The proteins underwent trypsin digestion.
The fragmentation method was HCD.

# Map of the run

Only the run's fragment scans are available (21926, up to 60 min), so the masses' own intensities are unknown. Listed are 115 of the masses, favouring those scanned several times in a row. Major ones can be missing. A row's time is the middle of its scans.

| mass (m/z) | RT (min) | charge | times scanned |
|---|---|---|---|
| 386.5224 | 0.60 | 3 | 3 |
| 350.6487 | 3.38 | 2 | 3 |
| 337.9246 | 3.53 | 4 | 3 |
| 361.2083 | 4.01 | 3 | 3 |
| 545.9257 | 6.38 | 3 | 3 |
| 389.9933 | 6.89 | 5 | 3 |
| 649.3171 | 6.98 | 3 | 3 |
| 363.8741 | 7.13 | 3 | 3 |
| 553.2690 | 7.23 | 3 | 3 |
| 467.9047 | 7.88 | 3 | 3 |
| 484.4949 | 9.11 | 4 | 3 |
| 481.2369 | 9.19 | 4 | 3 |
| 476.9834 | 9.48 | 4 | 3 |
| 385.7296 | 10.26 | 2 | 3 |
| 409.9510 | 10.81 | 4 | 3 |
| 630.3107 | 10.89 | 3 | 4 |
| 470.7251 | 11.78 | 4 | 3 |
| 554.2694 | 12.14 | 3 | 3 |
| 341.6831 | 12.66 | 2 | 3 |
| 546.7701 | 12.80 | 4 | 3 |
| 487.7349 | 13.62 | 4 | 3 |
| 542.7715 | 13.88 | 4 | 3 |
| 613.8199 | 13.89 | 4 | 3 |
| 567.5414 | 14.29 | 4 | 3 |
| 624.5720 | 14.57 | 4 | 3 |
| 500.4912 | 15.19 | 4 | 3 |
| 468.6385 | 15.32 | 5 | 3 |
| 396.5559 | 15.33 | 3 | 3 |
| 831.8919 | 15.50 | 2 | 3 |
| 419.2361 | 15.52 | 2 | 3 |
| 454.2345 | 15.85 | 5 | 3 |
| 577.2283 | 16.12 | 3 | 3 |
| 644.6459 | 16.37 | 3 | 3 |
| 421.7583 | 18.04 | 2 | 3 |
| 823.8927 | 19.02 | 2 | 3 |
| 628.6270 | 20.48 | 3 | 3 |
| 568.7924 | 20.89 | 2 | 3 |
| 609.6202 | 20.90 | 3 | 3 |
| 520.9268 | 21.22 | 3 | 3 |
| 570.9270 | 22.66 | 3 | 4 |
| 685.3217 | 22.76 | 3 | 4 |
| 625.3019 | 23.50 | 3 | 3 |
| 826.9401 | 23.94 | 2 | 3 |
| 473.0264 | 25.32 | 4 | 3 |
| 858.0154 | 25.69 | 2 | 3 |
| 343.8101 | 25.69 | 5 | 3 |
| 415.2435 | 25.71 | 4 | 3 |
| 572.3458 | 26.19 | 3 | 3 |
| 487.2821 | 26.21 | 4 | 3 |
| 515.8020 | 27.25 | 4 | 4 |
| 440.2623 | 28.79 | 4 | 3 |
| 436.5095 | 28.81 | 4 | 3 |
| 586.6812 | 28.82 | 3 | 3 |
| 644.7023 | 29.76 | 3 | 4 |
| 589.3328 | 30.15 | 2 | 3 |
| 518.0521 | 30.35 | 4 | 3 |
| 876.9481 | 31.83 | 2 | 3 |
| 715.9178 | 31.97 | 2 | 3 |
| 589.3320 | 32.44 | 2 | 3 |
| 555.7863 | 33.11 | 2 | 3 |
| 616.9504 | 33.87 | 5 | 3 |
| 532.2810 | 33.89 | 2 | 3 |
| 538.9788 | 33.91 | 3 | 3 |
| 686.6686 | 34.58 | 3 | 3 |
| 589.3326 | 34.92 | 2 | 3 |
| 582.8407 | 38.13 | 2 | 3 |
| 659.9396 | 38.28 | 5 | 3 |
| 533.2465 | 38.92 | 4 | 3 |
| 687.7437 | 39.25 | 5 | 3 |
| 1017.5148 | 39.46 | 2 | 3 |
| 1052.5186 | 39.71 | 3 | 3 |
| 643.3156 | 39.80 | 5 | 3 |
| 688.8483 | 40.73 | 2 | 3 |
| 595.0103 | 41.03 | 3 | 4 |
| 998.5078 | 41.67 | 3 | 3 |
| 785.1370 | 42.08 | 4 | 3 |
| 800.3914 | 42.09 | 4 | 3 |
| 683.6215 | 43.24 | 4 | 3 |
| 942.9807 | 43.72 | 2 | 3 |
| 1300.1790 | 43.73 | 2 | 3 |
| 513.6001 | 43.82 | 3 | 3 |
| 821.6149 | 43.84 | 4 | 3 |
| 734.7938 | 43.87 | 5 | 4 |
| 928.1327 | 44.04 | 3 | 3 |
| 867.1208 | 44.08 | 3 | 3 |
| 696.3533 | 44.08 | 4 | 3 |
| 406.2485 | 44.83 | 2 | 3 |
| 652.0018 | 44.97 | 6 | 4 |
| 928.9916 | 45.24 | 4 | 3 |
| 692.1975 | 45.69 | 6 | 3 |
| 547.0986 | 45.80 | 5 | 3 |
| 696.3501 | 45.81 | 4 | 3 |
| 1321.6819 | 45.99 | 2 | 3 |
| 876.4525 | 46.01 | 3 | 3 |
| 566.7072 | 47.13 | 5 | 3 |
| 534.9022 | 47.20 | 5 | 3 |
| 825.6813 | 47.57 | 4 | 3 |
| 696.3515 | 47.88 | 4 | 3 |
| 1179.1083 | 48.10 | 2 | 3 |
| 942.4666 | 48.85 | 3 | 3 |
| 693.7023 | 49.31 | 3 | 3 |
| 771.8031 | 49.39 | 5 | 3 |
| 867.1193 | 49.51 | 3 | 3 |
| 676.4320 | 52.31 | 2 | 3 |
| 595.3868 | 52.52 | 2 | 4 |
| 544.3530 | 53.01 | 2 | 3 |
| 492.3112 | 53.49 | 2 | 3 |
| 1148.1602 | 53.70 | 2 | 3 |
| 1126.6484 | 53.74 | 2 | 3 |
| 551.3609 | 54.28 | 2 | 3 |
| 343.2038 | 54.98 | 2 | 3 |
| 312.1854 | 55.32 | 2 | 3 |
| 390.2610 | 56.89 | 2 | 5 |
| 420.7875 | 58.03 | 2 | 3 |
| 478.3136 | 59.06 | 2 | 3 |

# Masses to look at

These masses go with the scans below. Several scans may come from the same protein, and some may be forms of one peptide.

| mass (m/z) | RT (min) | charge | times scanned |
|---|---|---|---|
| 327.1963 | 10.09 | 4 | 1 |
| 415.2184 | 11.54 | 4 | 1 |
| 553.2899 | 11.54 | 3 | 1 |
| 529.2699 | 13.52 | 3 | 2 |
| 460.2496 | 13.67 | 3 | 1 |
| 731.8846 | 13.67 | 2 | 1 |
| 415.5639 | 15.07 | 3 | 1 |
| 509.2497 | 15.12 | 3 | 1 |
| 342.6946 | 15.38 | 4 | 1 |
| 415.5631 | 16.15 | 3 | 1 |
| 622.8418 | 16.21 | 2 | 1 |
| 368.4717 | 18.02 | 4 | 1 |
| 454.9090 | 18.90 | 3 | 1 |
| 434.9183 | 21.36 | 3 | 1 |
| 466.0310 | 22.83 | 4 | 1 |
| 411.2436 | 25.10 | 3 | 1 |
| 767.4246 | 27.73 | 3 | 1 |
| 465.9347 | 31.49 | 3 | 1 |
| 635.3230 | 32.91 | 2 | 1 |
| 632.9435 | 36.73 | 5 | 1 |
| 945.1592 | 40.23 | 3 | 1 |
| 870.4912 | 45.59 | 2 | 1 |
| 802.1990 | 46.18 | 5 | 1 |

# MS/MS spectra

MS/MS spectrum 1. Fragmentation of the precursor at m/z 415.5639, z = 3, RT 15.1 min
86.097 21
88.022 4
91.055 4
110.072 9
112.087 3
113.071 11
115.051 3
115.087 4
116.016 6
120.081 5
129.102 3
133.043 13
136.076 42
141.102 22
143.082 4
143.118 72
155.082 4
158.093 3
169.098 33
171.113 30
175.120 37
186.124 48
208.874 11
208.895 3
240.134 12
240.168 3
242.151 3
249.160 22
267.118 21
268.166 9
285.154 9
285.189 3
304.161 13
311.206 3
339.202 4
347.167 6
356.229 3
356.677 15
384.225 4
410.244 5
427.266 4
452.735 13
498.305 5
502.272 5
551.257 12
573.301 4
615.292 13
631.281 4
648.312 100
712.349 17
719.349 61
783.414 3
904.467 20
Labelled peaks: imm R-NH3 = 112.09, AA-CO internal = 115.09, imm F = 120.08, AP-CO internal = 141.10, AA internal = 143.08, a2 = 143.12, PG internal = 155.08, y1-NH3 = 158.09, AP internal = 169.10, b2 = 171.11, y1 = 175.12, b3 = 242.15, b7-NH3²⁺ = 339.20, y3 = 347.17, AVK[+57.0215] internal = 356.23, AAVK[+57.0215] internal = 427.27, y8²⁺ = 452.74, y9²⁺ = 502.27, y5 = 551.26, y6-NH3 = 631.28, y6 = 648.31, y7 = 719.35, y8 = 904.47
Peptide call: VAAVK[+57.0215]APGFGDR, probability 0.90

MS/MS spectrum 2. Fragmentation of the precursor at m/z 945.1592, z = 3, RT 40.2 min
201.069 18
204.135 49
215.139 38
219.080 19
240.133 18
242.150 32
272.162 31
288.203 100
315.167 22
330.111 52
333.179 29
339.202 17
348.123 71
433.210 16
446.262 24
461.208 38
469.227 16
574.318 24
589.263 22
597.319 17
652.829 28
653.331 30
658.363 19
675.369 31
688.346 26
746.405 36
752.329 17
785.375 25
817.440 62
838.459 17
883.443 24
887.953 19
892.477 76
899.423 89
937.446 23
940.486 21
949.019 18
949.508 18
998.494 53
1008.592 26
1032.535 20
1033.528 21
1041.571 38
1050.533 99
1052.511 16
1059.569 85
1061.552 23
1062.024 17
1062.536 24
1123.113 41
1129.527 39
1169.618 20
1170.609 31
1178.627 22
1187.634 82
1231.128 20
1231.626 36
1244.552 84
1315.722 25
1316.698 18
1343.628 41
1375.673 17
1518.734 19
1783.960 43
Labelled peaks: b2-H2O = 201.07, y2 = 204.14, b2 = 219.08, LQ internal = 242.15, y3-H2O = 315.17, b3-H2O = 330.11, y3 = 333.18, b3 = 348.12, a4 = 433.21, y4 = 446.26, b4 = 461.21, b8²⁺ = 469.23, y5 = 574.32, b5 = 589.26, y12²⁺ = 658.36, y6 = 675.37, y7 = 746.41, b6 = 752.33, y8 = 817.44, b15²⁺ = 887.95, y16²⁺ = 892.48, b8 = 937.45, y17²⁺ = 949.02, y19²⁺ = 1041.57, b9 = 1050.53, y10 = 1059.57, y20²⁺ = 1123.11, y11-H2O = 1169.62, y11-NH3 = 1170.61, y21-NH3²⁺ = 1178.63, y11 = 1187.63, y12 = 1315.72, b13 = 1518.73, y16 = 1783.96
Peptide call: MSELQYGKIPELEKQLEAATQLEGK, probability 0.99

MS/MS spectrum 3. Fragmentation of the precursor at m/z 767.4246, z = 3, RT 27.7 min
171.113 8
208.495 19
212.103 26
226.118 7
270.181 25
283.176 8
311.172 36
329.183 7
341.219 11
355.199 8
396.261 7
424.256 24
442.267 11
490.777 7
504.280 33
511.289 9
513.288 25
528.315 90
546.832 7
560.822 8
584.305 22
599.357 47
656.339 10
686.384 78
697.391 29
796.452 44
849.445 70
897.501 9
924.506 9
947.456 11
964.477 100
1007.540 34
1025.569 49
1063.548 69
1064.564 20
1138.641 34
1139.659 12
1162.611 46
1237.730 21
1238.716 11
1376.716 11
Labelled peaks: b2 = 171.11, PN internal = 212.10, b3 = 270.18, PNV internal = 311.17, GVAT internal = 329.18, b4 = 341.22, PEK internal = 355.20, b5-H2O = 424.26, b5 = 442.27, b10-H2O²⁺ = 504.28, y5-NH3 = 511.29, b10²⁺ = 513.29, y5 = 528.32, b11-H2O²⁺ = 560.82, PEKQT internal = 584.31, y6 = 599.36, y7 = 686.38, PEKQTI internal = 697.39, b8 = 796.45, y8 = 849.45, b9 = 924.51, y9-NH3 = 947.46, y9 = 964.48, b10-H2O = 1007.54, b10 = 1025.57, y10 = 1063.55, b11 = 1138.64, y11 = 1162.61, b12 = 1237.73, y13 = 1376.72
Peptide call: LGVATPEKQTIVVDYSAPNVAK, probability 0.99

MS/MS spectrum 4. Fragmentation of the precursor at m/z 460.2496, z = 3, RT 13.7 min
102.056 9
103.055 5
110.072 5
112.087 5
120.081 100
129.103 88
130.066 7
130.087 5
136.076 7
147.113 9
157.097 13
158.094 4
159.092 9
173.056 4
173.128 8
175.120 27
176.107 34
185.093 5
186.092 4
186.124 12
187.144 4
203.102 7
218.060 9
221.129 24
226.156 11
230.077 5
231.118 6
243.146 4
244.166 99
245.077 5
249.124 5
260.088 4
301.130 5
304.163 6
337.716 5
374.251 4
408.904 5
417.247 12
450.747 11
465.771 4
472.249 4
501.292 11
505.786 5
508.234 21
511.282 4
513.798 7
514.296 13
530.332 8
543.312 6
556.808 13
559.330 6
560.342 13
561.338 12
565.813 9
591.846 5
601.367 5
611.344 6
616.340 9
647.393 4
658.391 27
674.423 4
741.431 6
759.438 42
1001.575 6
Labelled peaks: imm E = 102.06, imm R-NH3 = 112.09, imm F = 120.08, y1-NH3 = 158.09, y1 = 175.12, a2 = 221.13, GGK internal = 243.15, b2 = 249.12, y2 = 304.16, y3 = 417.25, y10²⁺ = 501.29, y4 = 530.33, y11-H2O²⁺ = 556.81, y11²⁺ = 565.81, y5 = 601.37, y12²⁺ = 616.34, y6 = 658.39, y7-H2O = 741.43, y7 = 759.44, y10 = 1001.58
Peptide call: FTEGGKTGAIIER, probability 0.99

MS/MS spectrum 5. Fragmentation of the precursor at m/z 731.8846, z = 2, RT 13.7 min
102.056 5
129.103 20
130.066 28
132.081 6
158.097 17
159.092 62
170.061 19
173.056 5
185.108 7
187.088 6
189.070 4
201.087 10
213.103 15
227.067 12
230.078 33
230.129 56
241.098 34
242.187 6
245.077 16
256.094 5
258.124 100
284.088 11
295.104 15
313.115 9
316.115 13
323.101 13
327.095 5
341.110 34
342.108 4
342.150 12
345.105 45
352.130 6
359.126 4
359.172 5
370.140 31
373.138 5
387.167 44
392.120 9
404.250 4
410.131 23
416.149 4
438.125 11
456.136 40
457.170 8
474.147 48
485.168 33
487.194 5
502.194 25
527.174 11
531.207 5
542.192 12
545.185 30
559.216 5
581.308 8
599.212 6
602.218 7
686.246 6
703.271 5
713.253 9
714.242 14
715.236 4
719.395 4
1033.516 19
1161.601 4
Labelled peaks: imm E = 102.06, y1-H2O = 129.10, b2 = 189.07, y4 = 404.25, y11²⁺ = 581.31, y7 = 719.40, y10 = 1033.52, y11 = 1161.60
Peptide call: GMLKGQESEVTGVK, probability 0.90

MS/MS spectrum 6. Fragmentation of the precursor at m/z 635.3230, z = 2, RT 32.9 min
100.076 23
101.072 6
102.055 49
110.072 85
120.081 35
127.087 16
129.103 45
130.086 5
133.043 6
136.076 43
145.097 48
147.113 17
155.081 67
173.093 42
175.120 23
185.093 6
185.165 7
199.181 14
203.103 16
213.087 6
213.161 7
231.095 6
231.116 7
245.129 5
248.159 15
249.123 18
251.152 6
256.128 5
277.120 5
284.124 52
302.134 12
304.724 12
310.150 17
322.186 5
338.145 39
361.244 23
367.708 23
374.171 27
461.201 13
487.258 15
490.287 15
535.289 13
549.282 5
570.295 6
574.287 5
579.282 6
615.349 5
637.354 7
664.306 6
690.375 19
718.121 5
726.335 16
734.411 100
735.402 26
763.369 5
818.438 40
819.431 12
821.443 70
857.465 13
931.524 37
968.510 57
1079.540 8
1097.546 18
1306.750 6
Labelled peaks: imm E = 102.06, imm F = 120.08, y1-H2O = 129.10, y1-NH3 = 130.09, a2 = 145.10, y1 = 147.11, b2-H2O = 155.08, b2 = 173.09, SP internal = 185.09, PF internal = 245.13, y2 = 248.16, EF-CO internal = 249.12, EF internal = 277.12, b3-H2O = 284.12, b3 = 302.13, y3 = 361.24, y6²⁺ = 367.71, PFE internal = 374.17, EFSP internal = 461.20, PFEL internal = 487.26, y4 = 490.29, y9²⁺ = 549.28, y5 = 637.35, y6 = 734.41, y7 = 821.44, y8 = 968.51, y9-H2O = 1079.54, y9 = 1097.55
Peptide call: ATEFSPFELTK, probability 0.99

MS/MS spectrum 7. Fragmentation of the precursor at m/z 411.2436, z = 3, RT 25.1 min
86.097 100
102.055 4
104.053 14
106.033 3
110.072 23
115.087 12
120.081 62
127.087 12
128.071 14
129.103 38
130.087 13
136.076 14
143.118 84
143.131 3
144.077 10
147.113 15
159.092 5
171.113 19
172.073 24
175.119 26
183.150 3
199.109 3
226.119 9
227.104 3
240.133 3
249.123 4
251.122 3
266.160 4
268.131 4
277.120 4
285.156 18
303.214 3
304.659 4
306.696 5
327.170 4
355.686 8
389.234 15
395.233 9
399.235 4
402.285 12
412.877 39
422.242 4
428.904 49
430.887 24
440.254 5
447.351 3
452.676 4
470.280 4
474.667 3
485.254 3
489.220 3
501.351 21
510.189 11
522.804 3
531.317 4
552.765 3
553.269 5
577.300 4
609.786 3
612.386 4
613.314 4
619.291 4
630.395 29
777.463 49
Labelled peaks: imm L/I = 86.10, imm E = 102.06, imm F = 120.08, a2 = 143.12, NG-CO internal = 144.08, b2 = 171.11, NG internal = 172.07, y1 = 175.12, FE-CO internal = 249.12, b3-NH3 = 268.13, FE internal = 277.12, b3 = 285.16, y2 = 303.21, y5-H2O²⁺ = 306.70, y6²⁺ = 389.23, y3 = 402.29, y4 = 501.35, y9²⁺ = 531.32, y5-H2O = 612.39, y5 = 630.40, y6 = 777.46
Peptide call: AVNGLFEVVKR, probability 0.99

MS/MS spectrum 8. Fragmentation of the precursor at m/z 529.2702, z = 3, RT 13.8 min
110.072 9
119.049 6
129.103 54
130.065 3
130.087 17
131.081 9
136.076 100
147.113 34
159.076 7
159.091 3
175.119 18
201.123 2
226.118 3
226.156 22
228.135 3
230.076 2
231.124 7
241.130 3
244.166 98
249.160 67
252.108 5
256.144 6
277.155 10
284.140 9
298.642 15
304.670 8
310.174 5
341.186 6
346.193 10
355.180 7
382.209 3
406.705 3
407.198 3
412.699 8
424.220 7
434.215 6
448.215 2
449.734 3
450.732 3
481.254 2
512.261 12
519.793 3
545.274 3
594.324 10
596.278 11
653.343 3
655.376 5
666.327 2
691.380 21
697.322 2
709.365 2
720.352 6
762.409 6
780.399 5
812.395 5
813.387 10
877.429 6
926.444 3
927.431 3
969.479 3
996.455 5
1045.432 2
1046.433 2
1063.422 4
Labelled peaks: imm H = 110.07, y1-H2O = 129.10, y1-NH3 = 130.09, a2 = 131.08, imm Y = 136.08, y1 = 147.11, b2 = 159.08, APG internal = 226.12, LN internal = 228.14, b5²⁺ = 241.13, b6²⁺ = 298.64, y2 = 310.17, y6²⁺ = 346.19, b7²⁺ = 355.18, PGLN internal = 382.21, y3-NH3 = 407.20, b8²⁺ = 412.70, y3 = 424.22, b9²⁺ = 448.22, b5 = 481.25, PGLNY internal = 545.27, y5 = 594.32, b6 = 596.28, y6 = 691.38, b7 = 709.37, b14²⁺ = 720.35, y7 = 762.41, y8 = 877.43
Peptide call: SAKGHDIDAPGLNYK, probability 0.99

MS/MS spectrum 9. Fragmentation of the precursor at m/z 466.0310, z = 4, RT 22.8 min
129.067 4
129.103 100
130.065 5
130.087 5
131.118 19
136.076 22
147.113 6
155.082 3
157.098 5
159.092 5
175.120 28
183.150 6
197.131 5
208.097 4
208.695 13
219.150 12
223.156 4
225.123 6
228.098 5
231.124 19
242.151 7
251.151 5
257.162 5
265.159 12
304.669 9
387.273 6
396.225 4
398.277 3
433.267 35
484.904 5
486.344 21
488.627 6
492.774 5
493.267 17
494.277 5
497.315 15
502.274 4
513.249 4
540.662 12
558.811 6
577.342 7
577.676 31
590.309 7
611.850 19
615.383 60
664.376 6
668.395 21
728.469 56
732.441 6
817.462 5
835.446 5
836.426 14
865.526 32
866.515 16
Labelled peaks: GV-CO internal = 129.10, GV internal = 157.10, y1 = 175.12, HI-CO internal = 223.16, b2-NH3 = 225.12, b2 = 242.15, HI internal = 251.15, y2-NH3 = 257.16, y3 = 387.27, GVKI internal = 398.28, y7²⁺ = 433.27, y4 = 486.34, y12³⁺ = 488.63, DKHI internal = 494.28, y8²⁺ = 497.32, y14³⁺ = 540.66, b10-NH3²⁺ = 558.81, y10²⁺ = 611.85, y5 = 615.38, y11²⁺ = 668.40, y6 = 728.47, y12²⁺ = 732.44, y7 = 865.53
Peptide call: LQGVKINDKHIEVIVR, probability 0.99

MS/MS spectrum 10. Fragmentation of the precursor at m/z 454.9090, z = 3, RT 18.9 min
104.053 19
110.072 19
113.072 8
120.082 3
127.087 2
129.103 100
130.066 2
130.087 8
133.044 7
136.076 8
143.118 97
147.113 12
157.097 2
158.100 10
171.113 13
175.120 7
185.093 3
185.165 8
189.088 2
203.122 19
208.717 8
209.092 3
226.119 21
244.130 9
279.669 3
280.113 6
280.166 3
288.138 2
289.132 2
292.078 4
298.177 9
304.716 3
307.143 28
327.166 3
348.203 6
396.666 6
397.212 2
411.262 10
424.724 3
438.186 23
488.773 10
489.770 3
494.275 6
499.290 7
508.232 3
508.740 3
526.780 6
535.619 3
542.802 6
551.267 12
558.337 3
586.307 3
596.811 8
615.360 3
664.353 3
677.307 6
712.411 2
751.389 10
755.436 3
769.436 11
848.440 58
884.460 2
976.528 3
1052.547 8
Labelled peaks: imm M = 104.05, y1-H2O = 129.10, y1-NH3 = 130.09, imm C(cam) = 133.04, a2 = 143.12, y1 = 147.11, PS-CO internal = 157.10, b2 = 171.11, PS internal = 185.09, DK internal = 244.13, PSL-H2O internal = 280.17, y2-H2O = 289.13, MC[+57.0215] internal = 292.08, PSL internal = 298.18, y2 = 307.14, PSLL internal = 411.26, y7²⁺ = 424.72, y3 = 438.19, y8²⁺ = 488.77, y4 = 551.27, y10²⁺ = 596.81, y5 = 664.35, y6 = 751.39, y7 = 848.44, y8 = 976.53
Peptide call: AVTDKPSLLMC[+57.0215]K, probability 0.99

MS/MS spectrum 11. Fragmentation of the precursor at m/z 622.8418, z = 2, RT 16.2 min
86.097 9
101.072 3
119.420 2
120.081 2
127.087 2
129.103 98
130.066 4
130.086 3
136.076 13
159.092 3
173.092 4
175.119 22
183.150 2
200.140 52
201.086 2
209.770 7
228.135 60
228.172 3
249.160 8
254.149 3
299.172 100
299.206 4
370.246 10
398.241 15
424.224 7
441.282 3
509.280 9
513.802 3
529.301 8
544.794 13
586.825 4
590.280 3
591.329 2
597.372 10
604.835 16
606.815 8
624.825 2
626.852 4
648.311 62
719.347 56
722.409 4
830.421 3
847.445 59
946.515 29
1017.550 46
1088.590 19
The same neutral mass as scan 1, in a different charge state. A modification may sit on another residue here, which would move the fragments between the two sites. Shared peaks include that scan's y1, y6 and y7.
Labelled peaks: imm F = 120.08, a1 = 129.10, y1 = 175.12, a2 = 200.14, b2 = 228.14, VK internal = 228.17, b3 = 299.17, AVK internal = 299.21, a4 = 370.25, b4 = 398.24, y8²⁺ = 424.22, y10²⁺ = 509.28, y11²⁺ = 544.79, b6 = 597.37, y6 = 648.31, y7 = 719.35, y8-NH3 = 830.42, y8 = 847.45, y9 = 946.52, y10 = 1017.55, y11 = 1088.59
Peptide call: [+57.0215]-VAAVKAPGFGDR, probability 0.80

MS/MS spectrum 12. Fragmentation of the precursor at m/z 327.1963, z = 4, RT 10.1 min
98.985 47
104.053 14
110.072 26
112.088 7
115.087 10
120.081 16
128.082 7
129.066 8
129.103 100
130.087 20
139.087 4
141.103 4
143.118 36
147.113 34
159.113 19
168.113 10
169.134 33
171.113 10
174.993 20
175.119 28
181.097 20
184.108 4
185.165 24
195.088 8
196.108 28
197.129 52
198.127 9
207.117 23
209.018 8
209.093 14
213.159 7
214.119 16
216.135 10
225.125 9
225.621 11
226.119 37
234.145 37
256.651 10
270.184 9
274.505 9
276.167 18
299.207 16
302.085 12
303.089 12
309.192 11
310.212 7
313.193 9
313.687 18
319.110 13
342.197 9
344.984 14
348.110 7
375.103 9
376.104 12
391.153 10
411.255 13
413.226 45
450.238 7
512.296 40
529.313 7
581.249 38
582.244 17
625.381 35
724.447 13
Labelled peaks: imm H = 110.07, imm R-NH3 = 112.09, y1 = 175.12, y3²⁺ = 207.12, b2-H2O = 225.13, y4²⁺ = 256.65, y7³⁺ = 274.51, y2 = 276.17, PVI internal = 310.21, y5²⁺ = 313.19, y7²⁺ = 411.26, y3 = 413.23, y4 = 512.30, y5 = 625.38, y6 = 724.45
Peptide call: ELNKPVIVHTR, probability 0.99

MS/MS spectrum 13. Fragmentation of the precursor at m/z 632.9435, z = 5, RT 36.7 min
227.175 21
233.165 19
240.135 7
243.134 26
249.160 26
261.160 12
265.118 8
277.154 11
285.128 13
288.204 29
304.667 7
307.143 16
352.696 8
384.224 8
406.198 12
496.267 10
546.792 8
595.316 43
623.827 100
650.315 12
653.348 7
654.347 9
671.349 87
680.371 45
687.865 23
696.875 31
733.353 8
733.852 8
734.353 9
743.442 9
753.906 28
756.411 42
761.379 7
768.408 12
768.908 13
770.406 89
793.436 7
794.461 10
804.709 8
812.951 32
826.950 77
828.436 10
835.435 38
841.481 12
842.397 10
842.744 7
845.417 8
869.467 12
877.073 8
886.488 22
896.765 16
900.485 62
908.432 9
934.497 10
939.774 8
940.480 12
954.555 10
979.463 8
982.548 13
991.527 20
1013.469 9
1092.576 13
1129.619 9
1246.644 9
Labelled peaks: FL-CO internal = 233.17, EL internal = 243.13, FL internal = 261.16, y2 = 307.14, y9²⁺ = 496.27, y10²⁺ = 546.79, y11²⁺ = 595.32, y12²⁺ = 623.83, y5 = 650.32, b7 = 671.35, y13²⁺ = 680.37, b14-H2O²⁺ = 687.87, b14²⁺ = 696.88, y14²⁺ = 753.91, y6-NH3 = 761.38, b8 = 768.41, b15²⁺ = 770.41, b16²⁺ = 826.95, y7 = 835.44, b17²⁺ = 900.49, y8 = 934.50, y9 = 991.53, y10 = 1092.58, y12 = 1246.64
Peptide call: SRAGLADPNRPIGSFLFLGPTGVGKTELC[+57.0215]K selected as M+2, probability 0.99

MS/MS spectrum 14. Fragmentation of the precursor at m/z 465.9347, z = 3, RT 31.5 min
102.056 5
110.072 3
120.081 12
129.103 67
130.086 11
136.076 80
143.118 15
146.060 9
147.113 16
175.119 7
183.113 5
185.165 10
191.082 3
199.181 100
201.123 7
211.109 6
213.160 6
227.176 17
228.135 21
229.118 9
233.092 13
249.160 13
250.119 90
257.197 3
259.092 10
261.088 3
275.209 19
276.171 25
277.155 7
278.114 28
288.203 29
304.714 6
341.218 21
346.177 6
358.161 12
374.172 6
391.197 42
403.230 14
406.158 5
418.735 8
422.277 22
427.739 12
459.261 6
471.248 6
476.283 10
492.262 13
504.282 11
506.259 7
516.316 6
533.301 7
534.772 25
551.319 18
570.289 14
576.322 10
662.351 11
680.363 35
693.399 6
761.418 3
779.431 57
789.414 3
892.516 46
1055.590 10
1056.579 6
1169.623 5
Labelled peaks: imm E = 102.06, imm F = 120.08, y1-H2O = 129.10, y1-NH3 = 130.09, imm Y = 136.08, y1 = 147.11, LV-CO internal = 185.17, a2 = 199.18, VE-CO internal = 201.12, VE-H2O internal = 211.11, LV internal = 213.16, b2 = 227.18, IN internal = 228.14, VE internal = 229.12, YL-CO internal = 249.16, NY-CO internal = 250.12, y2-H2O = 257.20, EE internal = 259.09, y2 = 275.21, FK internal = 276.17, YL internal = 277.16, NY internal = 278.11, b3 = 341.22, VEE internal = 358.16, INY internal = 391.20, y3 = 422.28, LVEE internal = 471.25, b4 = 504.28, y4 = 551.32, y5-H2O = 662.35, y5 = 680.36, y6-H2O = 761.42, y6 = 779.43, y7 = 892.52, y9 = 1169.62
Peptide call: LINYLVEEFKK, probability 0.99

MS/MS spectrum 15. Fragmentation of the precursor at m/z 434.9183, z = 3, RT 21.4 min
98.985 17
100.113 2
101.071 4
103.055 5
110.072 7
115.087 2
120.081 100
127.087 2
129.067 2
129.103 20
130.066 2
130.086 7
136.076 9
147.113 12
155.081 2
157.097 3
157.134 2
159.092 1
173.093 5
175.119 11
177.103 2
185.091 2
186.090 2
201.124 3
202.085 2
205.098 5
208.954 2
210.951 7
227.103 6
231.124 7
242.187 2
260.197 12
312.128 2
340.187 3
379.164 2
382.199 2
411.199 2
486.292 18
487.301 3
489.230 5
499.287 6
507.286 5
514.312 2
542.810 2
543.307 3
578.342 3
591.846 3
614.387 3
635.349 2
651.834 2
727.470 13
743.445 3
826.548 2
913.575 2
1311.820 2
Labelled peaks: GA-CO internal = 101.07, imm F = 120.08, GA internal = 129.07, y1-H2O = 129.10, y1-NH3 = 130.09, y1 = 147.11, a2 = 177.10, NS internal = 202.09, b2 = 205.10, PE internal = 227.10, y2-H2O = 242.19, y2 = 260.20, PEI internal = 340.19, y4 = 486.29, y9²⁺ = 514.31, y11²⁺ = 578.34, y5 = 614.39, y6 = 727.47, y7 = 826.55, y8 = 913.58
Peptide call: FGANSVLKPEIK, probability 0.99

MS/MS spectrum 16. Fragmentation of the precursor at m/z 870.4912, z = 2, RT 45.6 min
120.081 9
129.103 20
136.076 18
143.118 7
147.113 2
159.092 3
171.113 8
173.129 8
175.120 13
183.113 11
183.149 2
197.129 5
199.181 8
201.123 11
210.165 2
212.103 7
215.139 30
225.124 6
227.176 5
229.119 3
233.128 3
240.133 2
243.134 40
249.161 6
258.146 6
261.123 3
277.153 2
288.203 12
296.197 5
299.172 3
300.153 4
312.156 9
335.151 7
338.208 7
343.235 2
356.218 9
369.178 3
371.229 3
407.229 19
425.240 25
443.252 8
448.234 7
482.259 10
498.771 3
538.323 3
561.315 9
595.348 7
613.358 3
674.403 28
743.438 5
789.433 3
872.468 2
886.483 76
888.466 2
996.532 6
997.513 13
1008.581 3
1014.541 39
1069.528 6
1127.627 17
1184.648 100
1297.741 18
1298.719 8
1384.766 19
Labelled peaks: IG-CO internal = 143.12, IG internal = 171.11, LS-CO internal = 173.13, y1 = 175.12, LS-H2O internal = 183.11, LL-CO internal = 199.18, LS internal = 201.12, a2 = 215.14, b2-H2O = 225.12, LL internal = 227.18, DI internal = 229.12, SIG-H2O internal = 240.13, b2 = 243.13, SIG internal = 258.15, GIQ internal = 299.17, y2 = 335.15, b3-H2O = 338.21, b3 = 356.22, LSIG internal = 371.23, b4-H2O = 425.24, b4 = 443.25, y3 = 448.23, y8-H2O²⁺ = 498.77, b5-H2O = 538.32, y4 = 561.32, b6-H2O = 595.35, b6 = 613.36, y5 = 674.40, y6 = 789.43, y7 = 886.48, y8-H2O = 996.53, y8-NH3 = 997.51, y8 = 1014.54, y9 = 1127.63, y10 = 1184.65, y11 = 1297.74, y12 = 1384.77
Peptide call: ELLSIGIQPDILIC[+57.0215]R, probability 0.99

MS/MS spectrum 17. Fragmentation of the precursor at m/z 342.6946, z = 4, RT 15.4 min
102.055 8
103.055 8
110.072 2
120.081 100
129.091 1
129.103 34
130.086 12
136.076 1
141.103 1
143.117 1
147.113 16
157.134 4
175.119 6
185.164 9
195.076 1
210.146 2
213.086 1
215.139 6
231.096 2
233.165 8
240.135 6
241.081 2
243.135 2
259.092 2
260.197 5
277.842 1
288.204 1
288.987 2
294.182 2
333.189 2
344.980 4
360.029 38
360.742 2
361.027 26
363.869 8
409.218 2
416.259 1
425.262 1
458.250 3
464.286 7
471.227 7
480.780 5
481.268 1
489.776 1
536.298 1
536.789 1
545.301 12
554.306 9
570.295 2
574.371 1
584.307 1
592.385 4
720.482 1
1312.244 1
Labelled peaks: imm E = 102.06, imm F = 120.08, y1-H2O = 129.10, y1-NH3 = 130.09, y1 = 147.11, IE-CO internal = 215.14, EE-CO internal = 231.10, a2 = 233.17, EE-H2O internal = 241.08, IE internal = 243.14, EE internal = 259.09, y2 = 260.20, y6²⁺ = 360.74, y7-H2O²⁺ = 416.26, y7²⁺ = 425.26, y4 = 464.29, y8-H2O²⁺ = 480.78, y8-NH3²⁺ = 481.27, y8²⁺ = 489.78, y9-H2O²⁺ = 545.30, y9²⁺ = 554.31, y5 = 592.39, y6 = 720.48
Peptide call: FIEEEKKGFLK, probability 0.99

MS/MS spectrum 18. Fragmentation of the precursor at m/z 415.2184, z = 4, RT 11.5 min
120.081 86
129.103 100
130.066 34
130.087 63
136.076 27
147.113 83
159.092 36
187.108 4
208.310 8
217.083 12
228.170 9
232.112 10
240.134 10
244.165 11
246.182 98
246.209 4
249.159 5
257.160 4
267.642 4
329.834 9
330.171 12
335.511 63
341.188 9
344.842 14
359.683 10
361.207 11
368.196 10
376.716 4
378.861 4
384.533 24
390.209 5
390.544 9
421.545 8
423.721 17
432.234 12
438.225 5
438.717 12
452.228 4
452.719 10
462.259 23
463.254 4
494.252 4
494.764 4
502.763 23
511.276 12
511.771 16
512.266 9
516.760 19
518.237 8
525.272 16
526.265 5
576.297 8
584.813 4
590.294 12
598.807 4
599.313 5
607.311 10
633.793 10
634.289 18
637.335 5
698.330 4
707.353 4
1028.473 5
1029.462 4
Labelled peaks: imm F = 120.08, y1-H2O = 129.10, y1-NH3 = 130.09, y1 = 147.11, imm W = 159.09, TD internal = 217.08, y2-H2O = 228.17, b2-NH3 = 240.13, y2 = 246.18, b2 = 257.16, y3 = 361.21, b3-NH3 = 368.20, b7-NH3²⁺ = 423.72, b7²⁺ = 432.23, y4 = 462.26, b8-NH3²⁺ = 516.76, b8²⁺ = 525.27, b9-NH3²⁺ = 590.29, b9²⁺ = 598.81, b9²⁺+i = 599.31, y10²⁺ = 637.34, b11-NH3²⁺ = 698.33
Peptide call: KQQGHRQWFTDVK, probability 0.99

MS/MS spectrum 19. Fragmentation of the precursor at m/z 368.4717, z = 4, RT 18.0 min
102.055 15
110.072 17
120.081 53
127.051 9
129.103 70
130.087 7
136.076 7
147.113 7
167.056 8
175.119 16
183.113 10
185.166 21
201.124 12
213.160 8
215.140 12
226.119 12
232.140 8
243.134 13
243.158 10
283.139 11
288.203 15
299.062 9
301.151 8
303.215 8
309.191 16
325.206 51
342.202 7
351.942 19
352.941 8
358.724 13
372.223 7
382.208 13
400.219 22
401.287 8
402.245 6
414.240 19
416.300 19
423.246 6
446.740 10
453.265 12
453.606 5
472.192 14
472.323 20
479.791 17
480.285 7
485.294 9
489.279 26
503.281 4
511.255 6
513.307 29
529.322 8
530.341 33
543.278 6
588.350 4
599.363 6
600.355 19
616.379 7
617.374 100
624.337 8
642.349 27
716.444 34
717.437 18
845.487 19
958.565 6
Labelled peaks: imm E = 102.06, y1-H2O = 129.10, y1-NH3 = 130.09, y1 = 147.11, GDK internal = 301.15, y2 = 303.22, y5²⁺ = 309.19, VLE internal = 342.20, y6²⁺ = 358.72, GDKV internal = 400.22, b4 = 414.24, y3 = 416.30, y7²⁺ = 423.25, y12³⁺ = 453.27, y8²⁺ = 479.79, b5 = 513.31, y9²⁺ = 529.32, y4 = 530.34, y5-H2O = 599.36, y5-NH3 = 600.36, y5 = 617.37, y6 = 716.44, y7 = 845.49, y8 = 958.57
Peptide call: LGDKVLEVSNLRK, probability 0.99

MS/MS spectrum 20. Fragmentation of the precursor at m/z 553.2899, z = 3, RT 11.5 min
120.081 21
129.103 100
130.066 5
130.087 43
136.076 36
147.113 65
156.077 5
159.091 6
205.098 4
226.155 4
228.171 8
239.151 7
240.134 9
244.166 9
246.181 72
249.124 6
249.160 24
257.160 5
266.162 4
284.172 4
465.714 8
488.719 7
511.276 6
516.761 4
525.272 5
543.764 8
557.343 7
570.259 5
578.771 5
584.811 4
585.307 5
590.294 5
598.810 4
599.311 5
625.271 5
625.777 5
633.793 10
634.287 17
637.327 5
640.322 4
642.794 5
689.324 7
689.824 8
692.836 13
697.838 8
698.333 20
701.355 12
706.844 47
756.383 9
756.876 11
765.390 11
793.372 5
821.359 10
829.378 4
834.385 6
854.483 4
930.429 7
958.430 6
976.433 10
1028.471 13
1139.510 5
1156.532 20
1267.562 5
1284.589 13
The same neutral mass as scan 18, in a different charge state and at about the same time. Recurring here: that scan's b2, b8²⁺, b9²⁺, y1, y2 and y10²⁺.
Labelled peaks: imm F = 120.08, y1-H2O = 129.10, y1-NH3 = 130.09, y1 = 147.11, imm W = 159.09, y2-H2O = 228.17, b2-H2O = 239.15, b2-NH3 = 240.13, y2 = 246.18, FT internal = 249.12, b2 = 257.16, b8-NH3²⁺ = 516.76, b8²⁺ = 525.27, b9-NH3²⁺ = 590.29, b9²⁺ = 598.81, b9²⁺+i = 599.31, y10²⁺ = 637.33, b10-H2O²⁺ = 640.32, y11-NH3²⁺ = 692.84, b11-H2O²⁺ = 697.84, b11-NH3²⁺ = 698.33, y11²⁺ = 701.36, b11²⁺ = 706.84, b12²⁺ = 756.38, y12-NH3²⁺ = 756.88, y12²⁺ = 765.39
Peptide call: KQQGHRQWFTDVK, probability 0.99

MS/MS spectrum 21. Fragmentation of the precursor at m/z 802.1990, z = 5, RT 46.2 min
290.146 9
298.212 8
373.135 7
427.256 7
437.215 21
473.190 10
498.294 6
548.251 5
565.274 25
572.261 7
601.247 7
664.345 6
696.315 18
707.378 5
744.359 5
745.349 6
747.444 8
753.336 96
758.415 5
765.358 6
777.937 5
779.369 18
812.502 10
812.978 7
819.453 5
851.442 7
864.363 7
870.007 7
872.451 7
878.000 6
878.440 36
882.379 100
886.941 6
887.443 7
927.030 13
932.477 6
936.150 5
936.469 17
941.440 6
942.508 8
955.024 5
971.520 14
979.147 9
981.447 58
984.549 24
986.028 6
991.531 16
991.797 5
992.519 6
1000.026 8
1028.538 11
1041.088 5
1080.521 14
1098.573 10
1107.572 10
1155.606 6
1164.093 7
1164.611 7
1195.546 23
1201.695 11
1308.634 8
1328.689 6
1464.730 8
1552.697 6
Labelled peaks: y2 = 290.15, b3 = 298.21, QDE internal = 373.14, b4 = 427.26, y3 = 437.22, DELD internal = 473.19, b5 = 498.29, y4-NH3 = 548.25, y4 = 565.27, y5 = 696.32, b7 = 744.36, y6 = 753.34, b15²⁺ = 777.94, b16-H2O²⁺ = 819.45, y7-H2O = 864.36, b8 = 872.45, b17²⁺ = 878.00, y7 = 882.38, b18²⁺ = 942.51, b9 = 971.52, y8 = 981.45, b19²⁺ = 1000.03, b10 = 1028.54, y9 = 1080.52, b22-H2O²⁺ = 1098.57, b22²⁺ = 1107.57, b23-NH3²⁺ = 1155.61, y10 = 1195.55, y11 = 1308.63, y13 = 1552.70
Peptide call: LIAEAMDKVGKEGVITVEDGTGLQDELDVVEGMQFDR, probability 0.99

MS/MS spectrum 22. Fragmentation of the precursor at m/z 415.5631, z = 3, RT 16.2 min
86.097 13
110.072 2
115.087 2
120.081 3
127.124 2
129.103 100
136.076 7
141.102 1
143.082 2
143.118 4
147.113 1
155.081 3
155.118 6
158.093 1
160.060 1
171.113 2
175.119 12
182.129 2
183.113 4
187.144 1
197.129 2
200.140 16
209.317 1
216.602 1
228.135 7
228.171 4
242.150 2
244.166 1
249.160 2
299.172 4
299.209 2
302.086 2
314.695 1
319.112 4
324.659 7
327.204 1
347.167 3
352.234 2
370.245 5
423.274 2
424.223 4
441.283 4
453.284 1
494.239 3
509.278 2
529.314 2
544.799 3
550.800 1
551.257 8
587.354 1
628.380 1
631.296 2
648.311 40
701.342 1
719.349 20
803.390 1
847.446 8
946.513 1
The same precursor as scan 1. A modification may sit on another residue here, which would move the fragments between the two sites. Recurring here: that scan's y1, y3, y5, y6 and y7.
Labelled peaks: AA-CO internal = 115.09, imm F = 120.08, a1 = 129.10, AA internal = 143.08, AV-CO internal = 143.12, PG internal = 155.08, y1-NH3 = 158.09, AV internal = 171.11, y1 = 175.12, a2 = 200.14, b2 = 228.14, VK internal = 228.17, AAV internal = 242.15, b3 = 299.17, AVK internal = 299.21, y6²⁺ = 324.66, y3 = 347.17, AAVK internal = 370.25, y8²⁺ = 424.22, y4 = 494.24, y10²⁺ = 509.28, y11²⁺ = 544.80, y5 = 551.26, y6 = 648.31, y7-H2O = 701.34, y7 = 719.35, y8 = 847.45, y9 = 946.51
Peptide call: [+57.0215]-VAAVKAPGFGDR, probability 0.85

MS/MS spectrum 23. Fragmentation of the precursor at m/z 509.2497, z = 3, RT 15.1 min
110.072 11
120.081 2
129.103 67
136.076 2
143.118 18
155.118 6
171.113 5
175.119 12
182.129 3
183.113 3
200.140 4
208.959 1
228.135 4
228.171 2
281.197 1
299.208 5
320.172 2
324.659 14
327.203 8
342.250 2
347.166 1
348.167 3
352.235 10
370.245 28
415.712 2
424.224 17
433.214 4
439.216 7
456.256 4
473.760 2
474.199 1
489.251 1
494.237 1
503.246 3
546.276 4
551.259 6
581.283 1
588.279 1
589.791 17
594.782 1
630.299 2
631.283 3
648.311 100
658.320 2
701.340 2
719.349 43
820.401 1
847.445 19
Labelled peaks: imm H = 110.07, imm F = 120.08, y1 = 175.12, a2 = 183.11, a3 = 320.17, b3 = 348.17, y11³⁺ = 439.22, y4 = 456.26, y8²⁺ = 489.25, p-H2O³⁺ = 503.25, y9²⁺ = 546.28, y10-NH3²⁺ = 581.28, y10²⁺ = 589.79, y11²⁺ = 658.32
Peptide call: [-17.0265]-QVHSNSFMRPSPR, probability 0.90

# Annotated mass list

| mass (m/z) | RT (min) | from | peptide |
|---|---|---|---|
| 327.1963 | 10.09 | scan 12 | ELNKPVIVHTR |
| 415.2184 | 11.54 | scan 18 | KQQGHRQWFTDVK |
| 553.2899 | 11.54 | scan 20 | KQQGHRQWFTDVK |
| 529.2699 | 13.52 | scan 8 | SAKGHDIDAPGLNYK |
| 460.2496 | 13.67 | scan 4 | FTEGGKTGAIIER |
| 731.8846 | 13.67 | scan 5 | GMLKGQESEVTGVK |
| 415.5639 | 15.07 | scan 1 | VAAVK[+57.0215]APGFGDR |
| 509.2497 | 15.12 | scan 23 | [-17.0265]-QVHSNSFMRPSPR |
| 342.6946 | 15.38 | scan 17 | FIEEEKKGFLK |
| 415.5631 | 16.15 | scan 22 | [+57.0215]-VAAVKAPGFGDR |
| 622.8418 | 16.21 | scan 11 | [+57.0215]-VAAVKAPGFGDR (uncertain) |
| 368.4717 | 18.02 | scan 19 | LGDKVLEVSNLRK |
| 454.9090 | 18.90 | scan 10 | AVTDKPSLLMC[+57.0215]K |
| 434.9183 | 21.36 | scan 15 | FGANSVLKPEIK |
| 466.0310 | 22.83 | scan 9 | LQGVKINDKHIEVIVR |
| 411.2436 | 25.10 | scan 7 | AVNGLFEVVKR |
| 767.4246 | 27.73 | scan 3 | LGVATPEKQTIVVDYSAPNVAK |
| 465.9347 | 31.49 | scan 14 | LINYLVEEFKK |
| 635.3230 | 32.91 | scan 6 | ATEFSPFELTK |
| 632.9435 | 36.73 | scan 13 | SRAGLADPNRPIGSFLFLGPTGVGKTELC[+57.0215]K selected as M+2 |
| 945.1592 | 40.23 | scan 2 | MSELQYGKIPELEKQLEAATQLEGK |
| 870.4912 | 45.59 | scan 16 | ELLSIGIQPDILIC[+57.0215]R |
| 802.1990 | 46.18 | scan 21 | LIAEAMDKVGKEGVITVEDGTGLQDELDVVEGMQFDR |